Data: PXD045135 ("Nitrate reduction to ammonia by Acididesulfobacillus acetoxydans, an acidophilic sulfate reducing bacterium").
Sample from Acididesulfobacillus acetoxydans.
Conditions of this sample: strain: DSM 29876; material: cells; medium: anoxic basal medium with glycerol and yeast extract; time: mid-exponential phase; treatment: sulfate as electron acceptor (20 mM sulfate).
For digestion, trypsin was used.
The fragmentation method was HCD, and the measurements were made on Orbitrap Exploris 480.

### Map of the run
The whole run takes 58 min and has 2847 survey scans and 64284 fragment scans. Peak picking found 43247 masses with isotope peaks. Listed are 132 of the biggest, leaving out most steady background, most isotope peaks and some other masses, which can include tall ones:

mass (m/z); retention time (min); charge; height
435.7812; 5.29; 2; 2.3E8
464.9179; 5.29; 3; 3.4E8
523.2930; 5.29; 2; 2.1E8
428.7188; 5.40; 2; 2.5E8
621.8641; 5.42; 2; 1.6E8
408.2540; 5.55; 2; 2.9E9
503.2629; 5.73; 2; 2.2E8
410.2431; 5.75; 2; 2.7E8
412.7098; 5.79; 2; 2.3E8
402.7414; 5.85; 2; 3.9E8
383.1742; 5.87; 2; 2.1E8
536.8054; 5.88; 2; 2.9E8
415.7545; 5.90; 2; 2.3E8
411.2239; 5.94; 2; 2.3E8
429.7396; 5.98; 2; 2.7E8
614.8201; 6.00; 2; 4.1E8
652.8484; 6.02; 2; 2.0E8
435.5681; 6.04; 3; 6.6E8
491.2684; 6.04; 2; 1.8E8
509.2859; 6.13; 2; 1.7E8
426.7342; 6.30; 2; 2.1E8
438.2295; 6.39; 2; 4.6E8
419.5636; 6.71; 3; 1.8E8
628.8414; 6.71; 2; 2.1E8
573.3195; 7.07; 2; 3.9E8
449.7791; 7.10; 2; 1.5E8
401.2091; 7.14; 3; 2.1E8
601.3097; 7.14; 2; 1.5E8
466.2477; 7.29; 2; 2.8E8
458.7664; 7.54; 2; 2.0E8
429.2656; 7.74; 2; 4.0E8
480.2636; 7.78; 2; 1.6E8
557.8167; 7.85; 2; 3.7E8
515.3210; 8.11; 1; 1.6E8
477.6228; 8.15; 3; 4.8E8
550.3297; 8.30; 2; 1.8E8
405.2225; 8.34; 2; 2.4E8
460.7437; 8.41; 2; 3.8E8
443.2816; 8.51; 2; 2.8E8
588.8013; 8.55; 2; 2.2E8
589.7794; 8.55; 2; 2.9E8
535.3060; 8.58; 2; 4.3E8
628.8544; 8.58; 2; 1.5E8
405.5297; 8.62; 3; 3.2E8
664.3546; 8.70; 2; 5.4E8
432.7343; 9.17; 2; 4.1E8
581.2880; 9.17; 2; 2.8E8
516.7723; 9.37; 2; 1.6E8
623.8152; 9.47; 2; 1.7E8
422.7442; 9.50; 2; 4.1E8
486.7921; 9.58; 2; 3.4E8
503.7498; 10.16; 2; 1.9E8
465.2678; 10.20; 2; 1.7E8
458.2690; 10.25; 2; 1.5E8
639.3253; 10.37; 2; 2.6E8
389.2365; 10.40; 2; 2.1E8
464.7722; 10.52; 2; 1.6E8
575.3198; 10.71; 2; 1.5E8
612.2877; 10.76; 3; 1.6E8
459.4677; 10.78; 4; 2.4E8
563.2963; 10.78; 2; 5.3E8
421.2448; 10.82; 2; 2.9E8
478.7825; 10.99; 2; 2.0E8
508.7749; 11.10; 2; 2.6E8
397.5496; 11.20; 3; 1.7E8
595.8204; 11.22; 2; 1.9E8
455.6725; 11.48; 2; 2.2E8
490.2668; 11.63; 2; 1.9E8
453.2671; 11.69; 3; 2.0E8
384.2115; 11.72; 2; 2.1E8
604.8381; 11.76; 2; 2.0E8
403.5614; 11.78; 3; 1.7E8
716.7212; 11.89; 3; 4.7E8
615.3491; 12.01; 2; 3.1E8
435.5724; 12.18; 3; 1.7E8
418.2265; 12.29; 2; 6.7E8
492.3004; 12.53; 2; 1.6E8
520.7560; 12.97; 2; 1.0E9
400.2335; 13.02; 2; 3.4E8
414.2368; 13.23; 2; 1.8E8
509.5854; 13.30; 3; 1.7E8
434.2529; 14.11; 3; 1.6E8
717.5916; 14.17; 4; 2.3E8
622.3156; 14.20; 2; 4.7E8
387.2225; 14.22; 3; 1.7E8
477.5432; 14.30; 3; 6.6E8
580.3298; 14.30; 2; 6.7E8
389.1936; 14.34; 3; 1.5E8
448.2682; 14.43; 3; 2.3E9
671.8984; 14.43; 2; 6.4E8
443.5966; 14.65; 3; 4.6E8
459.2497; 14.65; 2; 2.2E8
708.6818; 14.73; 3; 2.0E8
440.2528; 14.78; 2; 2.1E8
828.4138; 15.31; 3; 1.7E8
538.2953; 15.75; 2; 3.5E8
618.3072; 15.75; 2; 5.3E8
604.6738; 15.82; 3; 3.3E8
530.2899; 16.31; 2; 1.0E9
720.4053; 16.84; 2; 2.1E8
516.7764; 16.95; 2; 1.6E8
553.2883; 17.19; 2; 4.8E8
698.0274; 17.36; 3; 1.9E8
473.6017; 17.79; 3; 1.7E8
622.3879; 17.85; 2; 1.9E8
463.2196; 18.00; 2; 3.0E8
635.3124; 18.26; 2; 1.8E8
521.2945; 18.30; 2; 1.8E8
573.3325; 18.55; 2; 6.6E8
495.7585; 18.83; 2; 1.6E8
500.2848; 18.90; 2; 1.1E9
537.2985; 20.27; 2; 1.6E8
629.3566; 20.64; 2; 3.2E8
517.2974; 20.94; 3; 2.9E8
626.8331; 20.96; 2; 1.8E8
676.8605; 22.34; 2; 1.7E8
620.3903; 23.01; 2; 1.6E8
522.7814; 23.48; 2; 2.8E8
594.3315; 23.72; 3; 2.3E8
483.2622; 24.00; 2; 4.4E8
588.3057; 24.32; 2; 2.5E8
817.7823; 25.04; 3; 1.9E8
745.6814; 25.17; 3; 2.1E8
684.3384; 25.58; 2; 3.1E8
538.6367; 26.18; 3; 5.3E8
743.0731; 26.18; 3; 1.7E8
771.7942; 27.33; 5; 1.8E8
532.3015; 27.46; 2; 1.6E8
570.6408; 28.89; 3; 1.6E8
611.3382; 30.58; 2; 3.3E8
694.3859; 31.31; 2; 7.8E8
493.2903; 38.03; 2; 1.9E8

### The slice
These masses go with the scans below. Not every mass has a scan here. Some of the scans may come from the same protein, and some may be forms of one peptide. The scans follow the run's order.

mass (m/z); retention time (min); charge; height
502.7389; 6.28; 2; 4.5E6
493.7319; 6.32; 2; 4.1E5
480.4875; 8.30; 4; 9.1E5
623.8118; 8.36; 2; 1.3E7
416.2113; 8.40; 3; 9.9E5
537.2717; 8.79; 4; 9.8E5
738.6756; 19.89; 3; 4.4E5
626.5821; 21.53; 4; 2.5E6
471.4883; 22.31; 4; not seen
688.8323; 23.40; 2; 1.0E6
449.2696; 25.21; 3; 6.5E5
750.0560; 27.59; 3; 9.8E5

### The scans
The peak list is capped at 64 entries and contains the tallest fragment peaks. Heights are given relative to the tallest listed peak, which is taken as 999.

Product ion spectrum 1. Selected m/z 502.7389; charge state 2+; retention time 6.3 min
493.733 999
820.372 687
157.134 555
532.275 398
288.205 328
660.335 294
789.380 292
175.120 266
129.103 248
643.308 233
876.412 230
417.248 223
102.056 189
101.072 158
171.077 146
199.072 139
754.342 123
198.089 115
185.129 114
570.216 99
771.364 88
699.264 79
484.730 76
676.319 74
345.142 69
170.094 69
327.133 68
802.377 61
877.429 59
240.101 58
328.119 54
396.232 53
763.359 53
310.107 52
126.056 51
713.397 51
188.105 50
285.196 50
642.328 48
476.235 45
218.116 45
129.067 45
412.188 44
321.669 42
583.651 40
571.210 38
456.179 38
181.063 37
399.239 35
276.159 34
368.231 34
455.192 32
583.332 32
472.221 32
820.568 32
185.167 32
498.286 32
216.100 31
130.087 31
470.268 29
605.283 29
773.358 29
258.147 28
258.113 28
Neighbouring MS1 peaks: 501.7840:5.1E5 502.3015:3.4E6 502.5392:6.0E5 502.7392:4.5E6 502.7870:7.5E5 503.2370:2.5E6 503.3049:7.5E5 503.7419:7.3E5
Top candidate: QSEQDEIR
Estimated probability: 99%
Identified fragments: 101.072 -> a1, 102.056 -> imm E, 175.120 -> y1, 188.105 -> a2, 198.089 -> b2-H2O, 199.072 -> b2-NH3, 216.100 -> b2, 288.205 -> y2, 321.669 -> y5-H2O^2+, 327.133 -> b3-H2O, 328.119 -> b3-NH3, 345.142 -> b3, 399.239 -> y3-H2O, 417.248 -> y3, 455.192 -> b4-H2O, 456.179 -> b4-NH3, 493.733 -> parent-H2O^2+, 532.275 -> y4, 570.216 -> b5-H2O, 642.328 -> y5-H2O, 643.308 -> y5-NH3, 660.335 -> y5, 699.264 -> b6-H2O, 771.364 -> y6-H2O, 789.380 -> y6, 876.412 -> y7

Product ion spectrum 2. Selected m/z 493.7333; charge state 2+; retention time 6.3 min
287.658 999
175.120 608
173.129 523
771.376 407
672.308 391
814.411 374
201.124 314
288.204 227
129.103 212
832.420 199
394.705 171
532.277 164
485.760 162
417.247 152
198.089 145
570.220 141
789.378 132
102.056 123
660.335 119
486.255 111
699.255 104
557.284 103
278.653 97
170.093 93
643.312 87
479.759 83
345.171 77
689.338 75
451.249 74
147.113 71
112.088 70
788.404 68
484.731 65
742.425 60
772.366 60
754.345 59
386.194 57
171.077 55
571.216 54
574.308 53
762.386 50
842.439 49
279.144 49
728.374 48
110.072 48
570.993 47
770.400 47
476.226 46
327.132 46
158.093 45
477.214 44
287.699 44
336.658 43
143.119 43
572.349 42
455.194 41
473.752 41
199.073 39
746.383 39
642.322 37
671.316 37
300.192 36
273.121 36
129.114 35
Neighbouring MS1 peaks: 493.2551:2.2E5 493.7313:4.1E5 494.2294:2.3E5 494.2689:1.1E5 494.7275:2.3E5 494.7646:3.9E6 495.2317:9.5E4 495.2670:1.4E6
Against scan 1, this peptide measures about 18.01 Da lighter. The peaks in common include that scan's y1, y2, y3, y4 and y5. Shifted by that mass: scan 1's b3 to 327.132, y6 to 771.376.
Top candidate: QSE[-18.0106]QDEIR
Estimated probability: 70%
Lower-ranked matches: QS[-18.0106]EQDEIR (20%)
Same sequence; the site is what is uncertain.
Identified fragments for the leading candidate: 102.056 -> imm E, 112.088 -> imm R-NH3, 129.114 -> imm R, 158.093 -> y1-NH3, 175.120 -> y1, 198.089 -> b2-H2O, 199.073 -> b2-NH3, 288.204 -> y2, 327.132 -> b3, 386.194 -> y6^2+, 417.247 -> y3, 455.194 -> b4, 484.731 -> parent-H2O^2+, 532.277 -> y4, 570.220 -> b5, 642.322 -> y5-H2O, 643.312 -> y5-NH3, 660.335 -> y5, 699.255 -> b6, 754.345 -> y6-NH3, 771.376 -> y6

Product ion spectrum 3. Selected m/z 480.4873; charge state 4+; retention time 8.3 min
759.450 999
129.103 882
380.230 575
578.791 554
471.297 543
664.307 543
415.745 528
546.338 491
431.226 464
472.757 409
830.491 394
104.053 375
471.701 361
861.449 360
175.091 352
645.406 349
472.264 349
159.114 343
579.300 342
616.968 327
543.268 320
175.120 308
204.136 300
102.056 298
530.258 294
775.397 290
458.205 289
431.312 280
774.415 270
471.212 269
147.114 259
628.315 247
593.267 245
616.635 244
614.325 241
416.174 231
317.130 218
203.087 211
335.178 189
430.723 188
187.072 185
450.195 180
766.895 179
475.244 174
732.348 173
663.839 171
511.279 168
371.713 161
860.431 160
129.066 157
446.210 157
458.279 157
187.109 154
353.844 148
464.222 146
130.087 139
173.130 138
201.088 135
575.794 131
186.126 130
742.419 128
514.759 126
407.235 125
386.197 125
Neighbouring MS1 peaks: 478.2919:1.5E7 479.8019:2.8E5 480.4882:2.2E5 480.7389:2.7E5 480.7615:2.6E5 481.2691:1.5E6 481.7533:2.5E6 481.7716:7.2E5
Top candidate: AGEETGKRTEPVAEEMGK
Estimated probability: 99%
Identified fragments: 102.056 -> imm E, 104.053 -> imm M, 129.066 -> b2, 129.103 -> y1-H2O, 130.087 -> y1-NH3, 147.114 -> y1, 186.126 -> y2-H2O, 187.109 -> y2-NH3, 204.136 -> y2, 335.178 -> y3, 353.844 -> b10^3+, 386.197 -> b11^3+, 430.723 -> y8^2+, 446.210 -> y4-H2O, 464.222 -> y4, 530.258 -> b10^2+, 578.791 -> b11^2+, 593.267 -> y5, 616.635 -> y17^3+, 616.968 -> y17^3+ isotope, 628.315 -> b12^2+, 663.839 -> b13^2+, 664.307 -> y6, 766.895 -> y14^2+, 860.431 -> y8

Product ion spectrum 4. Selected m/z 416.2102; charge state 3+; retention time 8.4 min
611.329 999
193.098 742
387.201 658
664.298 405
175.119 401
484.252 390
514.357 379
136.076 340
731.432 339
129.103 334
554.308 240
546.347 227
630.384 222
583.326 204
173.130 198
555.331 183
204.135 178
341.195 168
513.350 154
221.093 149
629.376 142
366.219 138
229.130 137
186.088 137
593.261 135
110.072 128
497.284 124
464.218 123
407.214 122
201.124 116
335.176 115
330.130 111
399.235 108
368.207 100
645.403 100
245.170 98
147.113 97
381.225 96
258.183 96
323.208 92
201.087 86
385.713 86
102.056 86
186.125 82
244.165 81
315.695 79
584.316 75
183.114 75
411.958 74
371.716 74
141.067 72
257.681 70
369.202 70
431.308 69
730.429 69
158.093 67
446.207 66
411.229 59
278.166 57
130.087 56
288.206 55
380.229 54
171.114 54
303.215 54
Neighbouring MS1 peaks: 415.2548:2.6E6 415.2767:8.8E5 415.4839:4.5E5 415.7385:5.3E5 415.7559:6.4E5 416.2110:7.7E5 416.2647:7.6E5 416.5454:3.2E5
Compared with scan 3, this peptide measures about 672.31 Da lighter. The peaks in common include that scan's y1, y2, y3, y4, y5 and y6.
Top candidate: RTEPVAEEMGK
Estimated probability: 99%
Identified fragments: 102.056 -> imm E, 129.103 -> y1-H2O, 130.087 -> y1-NH3, 147.113 -> y1, 186.125 -> y2-H2O, 204.135 -> y2, 330.130 -> int. AEE, 335.176 -> y3, 387.201 -> b3, 446.207 -> y4-H2O, 464.218 -> y4, 484.252 -> b4, 555.331 -> a5, 583.326 -> b5, 593.261 -> y5, 664.298 -> y6

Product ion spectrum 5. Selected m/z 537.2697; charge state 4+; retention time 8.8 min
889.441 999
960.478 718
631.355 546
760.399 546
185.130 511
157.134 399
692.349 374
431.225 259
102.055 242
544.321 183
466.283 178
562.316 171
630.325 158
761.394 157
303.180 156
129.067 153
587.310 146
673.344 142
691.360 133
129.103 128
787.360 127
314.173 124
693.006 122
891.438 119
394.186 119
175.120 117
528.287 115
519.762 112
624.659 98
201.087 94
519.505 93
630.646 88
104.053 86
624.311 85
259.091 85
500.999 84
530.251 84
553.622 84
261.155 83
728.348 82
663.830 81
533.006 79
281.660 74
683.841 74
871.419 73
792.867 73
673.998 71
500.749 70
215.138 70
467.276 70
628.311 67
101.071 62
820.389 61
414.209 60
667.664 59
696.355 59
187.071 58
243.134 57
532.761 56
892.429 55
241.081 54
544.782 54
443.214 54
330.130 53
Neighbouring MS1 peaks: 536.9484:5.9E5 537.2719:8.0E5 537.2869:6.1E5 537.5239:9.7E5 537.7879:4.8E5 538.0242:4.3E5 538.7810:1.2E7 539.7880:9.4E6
Against scan 3, this peptide measures about 227.13 Da heavier. Shared peaks include scan 3's b2, b10^2+, b12^2+ and b13^2+. Shifted by that mass, divided by the ion's charge: that scan's y3 to 562.316 (y5 here), y4 to 691.360 (y6 here), y5 to 820.389 (y7 here), y6 to 891.438 (y8 here), y17^3+ to 692.349 (y19^3+ here).
Top candidate: AGEETGKRTEPVAEEMGKAR
Estimated probability: 99%
Identified fragments: 101.071 -> a2, 102.055 -> imm E, 104.053 -> imm M, 129.067 -> b2, 175.120 -> y1, 281.660 -> y5^2+, 330.130 -> int. AEE, 530.251 -> b10^2+, 532.761 -> parent-H2O^4+, 533.006 -> parent-NH3^4+, 553.622 -> y15^3+, 562.316 -> y5, 587.310 -> y16^3+, 628.311 -> b12^2+, 630.325 -> y17^3+, 663.830 -> b13^2+, 673.344 -> y18^3+, 691.360 -> y6, 692.349 -> y19^3+, 728.348 -> b14^2+, 792.867 -> b15^2+, 820.389 -> y7, 891.438 -> y8
Probable second peptide in the scan: IAEESIQQR (2+, m/z 537.29): 185.130 -> b2, 303.180 -> y2, 314.173 -> b3, 443.214 -> b4, 544.321 -> y4, 631.355 -> y5, 760.399 -> y6, 889.441 -> y7, 960.478 -> y8

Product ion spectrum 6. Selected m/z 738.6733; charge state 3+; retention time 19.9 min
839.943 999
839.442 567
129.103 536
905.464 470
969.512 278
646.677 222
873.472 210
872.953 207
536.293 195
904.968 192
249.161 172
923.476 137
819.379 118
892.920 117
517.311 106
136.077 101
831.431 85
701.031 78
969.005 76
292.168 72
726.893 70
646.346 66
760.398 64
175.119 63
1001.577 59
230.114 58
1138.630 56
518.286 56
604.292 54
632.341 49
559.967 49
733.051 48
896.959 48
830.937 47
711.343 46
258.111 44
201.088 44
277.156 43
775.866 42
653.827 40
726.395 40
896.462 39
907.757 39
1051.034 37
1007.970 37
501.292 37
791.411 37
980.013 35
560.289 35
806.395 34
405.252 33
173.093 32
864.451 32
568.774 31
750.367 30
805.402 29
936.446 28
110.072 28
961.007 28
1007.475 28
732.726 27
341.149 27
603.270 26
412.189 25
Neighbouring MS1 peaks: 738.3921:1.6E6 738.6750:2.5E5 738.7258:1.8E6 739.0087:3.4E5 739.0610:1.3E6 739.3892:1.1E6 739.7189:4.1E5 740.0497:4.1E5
Top candidate: AETQFSEDVAPDDSRVYER
Estimated probability: 90%
Identified fragments: 136.077 -> imm Y, 173.093 -> a2, 175.119 -> y1, 201.088 -> b2, 412.189 -> b4-H2O, 568.774 -> y9^2+, 604.292 -> y10^2+, 653.827 -> y11^2+, 711.343 -> y12^2+, 775.866 -> y13^2+, 819.379 -> y14^2+, 892.920 -> y15^2+, 1007.475 -> y17^2+, 1007.970 -> y17^2+ isotope
Probable second peptide in the scan: LYKMPENAQHKLQDTLQR (3+, m/z 738.39): 277.156 -> b2, 405.252 -> b3, 517.311 -> y4, 536.293 -> b4, 632.341 -> y5, 760.398 -> y6, 1001.577 -> y8

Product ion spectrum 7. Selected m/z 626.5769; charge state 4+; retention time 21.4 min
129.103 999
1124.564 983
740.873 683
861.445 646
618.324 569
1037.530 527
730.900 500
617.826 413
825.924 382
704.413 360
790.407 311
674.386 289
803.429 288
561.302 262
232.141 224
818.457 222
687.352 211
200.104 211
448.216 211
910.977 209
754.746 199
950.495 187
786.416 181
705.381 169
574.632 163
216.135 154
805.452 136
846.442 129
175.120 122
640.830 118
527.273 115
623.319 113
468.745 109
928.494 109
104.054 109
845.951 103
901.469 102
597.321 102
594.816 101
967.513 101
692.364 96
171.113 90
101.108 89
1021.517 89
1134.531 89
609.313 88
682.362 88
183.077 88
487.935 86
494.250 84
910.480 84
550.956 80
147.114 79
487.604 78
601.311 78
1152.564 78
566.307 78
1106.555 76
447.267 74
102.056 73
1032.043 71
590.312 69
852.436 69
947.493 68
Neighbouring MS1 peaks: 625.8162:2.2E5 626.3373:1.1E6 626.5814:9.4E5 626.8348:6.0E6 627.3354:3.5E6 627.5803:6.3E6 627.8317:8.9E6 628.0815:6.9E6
Top candidate: AQLGASGVQ[+0.9840]TEPGIFVEKAGDKSGR
Estimated probability: 80%
Lower-ranked matches: AQLGASGVQTEPGIFVEKAGDKSGR via the M+1 peak (10%)
The extra dalton could be deamidation or an isotope peak.
Identified fragments for the leading candidate: 101.108 -> imm K, 102.056 -> imm E, 175.120 -> y1, 183.077 -> b2-NH3, 200.104 -> b2, 232.141 -> y2, 447.267 -> y4, 487.604 -> y14^3+, 487.935 -> y14^3+ isotope, 597.321 -> y11^2+, 601.311 -> y6-H2O, 682.362 -> y13^2+, 730.900 -> y14^2+, 786.416 -> y15-H2O^2+, 818.457 -> y8, 845.951 -> y16^2+, 901.469 -> y17-H2O^2+, 910.480 -> y17^2+, 947.493 -> y9, 1032.043 -> y20^2+

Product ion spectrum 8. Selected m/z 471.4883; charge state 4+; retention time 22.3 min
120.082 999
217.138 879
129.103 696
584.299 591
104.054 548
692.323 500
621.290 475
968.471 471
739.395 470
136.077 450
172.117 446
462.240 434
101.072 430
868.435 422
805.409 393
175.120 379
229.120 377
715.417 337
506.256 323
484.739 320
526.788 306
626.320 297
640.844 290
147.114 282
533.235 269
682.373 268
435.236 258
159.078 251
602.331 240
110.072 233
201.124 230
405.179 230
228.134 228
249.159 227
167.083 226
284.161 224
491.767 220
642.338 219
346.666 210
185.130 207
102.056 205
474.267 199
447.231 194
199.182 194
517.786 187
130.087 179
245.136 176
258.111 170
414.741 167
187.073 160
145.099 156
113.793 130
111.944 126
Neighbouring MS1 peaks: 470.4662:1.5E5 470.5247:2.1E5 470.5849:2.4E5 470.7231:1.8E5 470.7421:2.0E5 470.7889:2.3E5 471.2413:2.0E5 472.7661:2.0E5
Top candidate: AGFEQVPSVYIADGHHR
Estimated probability: 99%
Identified fragments: 101.072 -> a2, 102.056 -> imm E, 110.072 -> imm H, 120.082 -> imm F, 136.077 -> imm Y, 175.120 -> y1, 284.161 -> int. VPS, 346.666 -> y6^2+, 405.179 -> b4, 484.739 -> y8^2+, 506.256 -> y4, 533.235 -> b5, 621.290 -> y5, 626.320 -> y11^2+, 692.323 -> y6, 805.409 -> y7, 968.471 -> y8

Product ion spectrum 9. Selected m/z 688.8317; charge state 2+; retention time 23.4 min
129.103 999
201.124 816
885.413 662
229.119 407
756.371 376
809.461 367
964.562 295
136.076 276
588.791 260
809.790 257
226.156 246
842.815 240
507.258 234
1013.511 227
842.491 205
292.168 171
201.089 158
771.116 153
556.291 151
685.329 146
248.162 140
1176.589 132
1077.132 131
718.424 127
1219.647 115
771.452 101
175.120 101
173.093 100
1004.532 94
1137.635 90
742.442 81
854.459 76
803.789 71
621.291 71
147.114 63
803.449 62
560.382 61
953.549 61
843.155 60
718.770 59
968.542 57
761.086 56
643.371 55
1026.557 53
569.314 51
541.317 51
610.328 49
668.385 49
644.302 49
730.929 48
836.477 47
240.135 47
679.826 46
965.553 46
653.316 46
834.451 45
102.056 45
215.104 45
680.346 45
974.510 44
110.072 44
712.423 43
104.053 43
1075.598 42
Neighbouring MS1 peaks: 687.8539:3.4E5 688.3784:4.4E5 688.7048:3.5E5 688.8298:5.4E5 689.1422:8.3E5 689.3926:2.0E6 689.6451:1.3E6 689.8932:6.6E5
Top candidate: AEYKEAESFFR
Estimated probability: 99%
Identified fragments: 102.056 -> imm E, 136.076 -> imm Y, 173.093 -> a2, 175.120 -> y1, 201.089 -> b2, 507.258 -> y8^2+, 556.291 -> y4, 588.791 -> y9^2+, 621.291 -> b5, 644.302 -> y10-H2O^2+, 653.316 -> y10^2+, 679.826 -> parent-H2O^2+, 685.329 -> y5, 756.371 -> y6, 885.413 -> y7, 1013.511 -> y8, 1176.589 -> y9

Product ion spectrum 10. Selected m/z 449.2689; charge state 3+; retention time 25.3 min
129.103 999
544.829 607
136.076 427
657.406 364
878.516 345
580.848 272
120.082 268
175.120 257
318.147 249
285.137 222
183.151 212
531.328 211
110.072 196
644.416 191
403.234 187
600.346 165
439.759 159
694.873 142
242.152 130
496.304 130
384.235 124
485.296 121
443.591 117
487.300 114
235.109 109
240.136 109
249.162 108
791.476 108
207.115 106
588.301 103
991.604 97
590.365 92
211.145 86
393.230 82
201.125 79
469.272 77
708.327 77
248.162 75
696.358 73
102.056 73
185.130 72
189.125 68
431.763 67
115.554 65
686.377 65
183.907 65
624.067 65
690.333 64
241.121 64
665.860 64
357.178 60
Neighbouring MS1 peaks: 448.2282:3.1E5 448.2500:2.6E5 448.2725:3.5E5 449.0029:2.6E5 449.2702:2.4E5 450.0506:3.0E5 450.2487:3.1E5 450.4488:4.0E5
Top candidate: KEPLSFLKIDR
Estimated probability: 99%
Identified fragments: 102.056 -> imm E, 120.082 -> imm F, 175.120 -> y1, 240.136 -> b2-H2O, 241.121 -> b2-NH3, 403.234 -> y3, 439.759 -> y7^2+, 443.591 -> parent-NH3^3+, 487.300 -> y8-H2O^2+, 496.304 -> y8^2+, 531.328 -> y4, 544.829 -> y9^2+, 600.346 -> y10-H2O^2+, 644.416 -> y5, 791.476 -> y6, 878.516 -> y7, 991.604 -> y8

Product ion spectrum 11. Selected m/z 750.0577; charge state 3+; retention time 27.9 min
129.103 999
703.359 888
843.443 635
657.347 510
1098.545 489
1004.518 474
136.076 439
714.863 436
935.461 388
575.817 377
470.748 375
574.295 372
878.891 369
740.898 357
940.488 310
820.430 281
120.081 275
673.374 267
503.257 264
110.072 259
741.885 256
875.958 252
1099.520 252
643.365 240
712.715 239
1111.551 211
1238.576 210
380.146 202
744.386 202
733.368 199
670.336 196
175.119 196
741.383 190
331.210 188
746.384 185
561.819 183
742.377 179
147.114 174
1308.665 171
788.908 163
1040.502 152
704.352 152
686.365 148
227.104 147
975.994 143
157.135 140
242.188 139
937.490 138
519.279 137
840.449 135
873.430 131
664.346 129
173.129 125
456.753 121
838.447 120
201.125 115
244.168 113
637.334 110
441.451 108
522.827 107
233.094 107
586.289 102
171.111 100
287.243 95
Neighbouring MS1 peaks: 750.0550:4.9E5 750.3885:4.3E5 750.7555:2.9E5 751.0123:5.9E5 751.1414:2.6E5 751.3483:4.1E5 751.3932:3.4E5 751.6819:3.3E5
Top candidate: AVDRSKGEPPLYDFVAGDGVR
Estimated probability: 99%
Identified fragments: 120.081 -> imm F, 136.076 -> imm Y, 171.111 -> b2, 175.119 -> y1, 227.104 -> int. EP, 331.210 -> y3, 470.748 -> b9^2+, 503.257 -> y5, 519.279 -> b10^2+, 574.295 -> y6, 575.817 -> b11^2+, 586.289 -> int. PPLYD, 657.347 -> b12^2+, 673.374 -> y7, 703.359 -> y13^2+, 714.863 -> b13^2+, 744.386 -> parent-NH3^3+, 820.430 -> y8, 843.443 -> b8, 935.461 -> y9, 940.488 -> b9, 1308.665 -> y12

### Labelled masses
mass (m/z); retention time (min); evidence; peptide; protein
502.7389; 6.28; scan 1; QSEQDEIR; HTH domain of SpoOJ/ParA/ParB/RepB protein (A0A8S0Y1M2)
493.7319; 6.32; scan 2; QSE[-18.0106]QDEIR (site uncertain); HTH domain of SpoOJ/ParA/ParB/RepB protein (A0A8S0Y1M2)
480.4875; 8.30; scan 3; AGEETGKRTEPVAEEMGK; Dihydrolipoyl dehydrogenase (A0A8S0Y4F7)
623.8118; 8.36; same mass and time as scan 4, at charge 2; RTEPVAEEMGK; Dihydrolipoyl dehydrogenase (A0A8S0Y4F7)
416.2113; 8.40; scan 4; RTEPVAEEMGK; Dihydrolipoyl dehydrogenase (A0A8S0Y4F7)
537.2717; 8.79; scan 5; AGEETGKRTEPVAEEMGKAR; Dihydrolipoyl dehydrogenase (A0A8S0Y4F7)
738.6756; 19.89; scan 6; AETQFSEDVAPDDSRVYER; HTH domain of SpoOJ/ParA/ParB/RepB protein (A0A8S0Y1M2)
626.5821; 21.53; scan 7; AQLGASGVQ[+0.9840]TEPGIFVEKAGDKSGR (uncertain); Dihydrolipoyl dehydrogenase (A0A8S0Y4F7)
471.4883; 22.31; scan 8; AGFEQVPSVYIADGHHR; HTH domain of SpoOJ/ParA/ParB/RepB protein (A0A8S0Y1M2)
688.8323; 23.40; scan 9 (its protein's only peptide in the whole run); AEYKEAESFFR; TPR repeat region circular profile (A0A8S0W7X2) (rests on one peptide)
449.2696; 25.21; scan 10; KEPLSFLKIDR; HTH domain of SpoOJ/ParA/ParB/RepB protein (A0A8S0Y1M2)
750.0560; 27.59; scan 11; AVDRSKGEPPLYDFVAGDGVR; HTH domain of SpoOJ/ParA/ParB/RepB protein (A0A8S0Y1M2)

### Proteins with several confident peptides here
- Scans 1, 2, 6, 8, 10 and 11: 5 peptides of HTH domain of SpoOJ/ParA/ParB/RepB protein (DEACI_0271, A0A8S0Y1M2). These scans cover residues 49-78, 170-190 and 199-223 of its 421 residues.
- Scans 3, 4, 5 and 7: 4 peptides of Dihydrolipoyl dehydrogenase (DEACI_0206, A0A8S0Y4F7). These scans cover residues 135-159 and 167-186 of its 520 residues.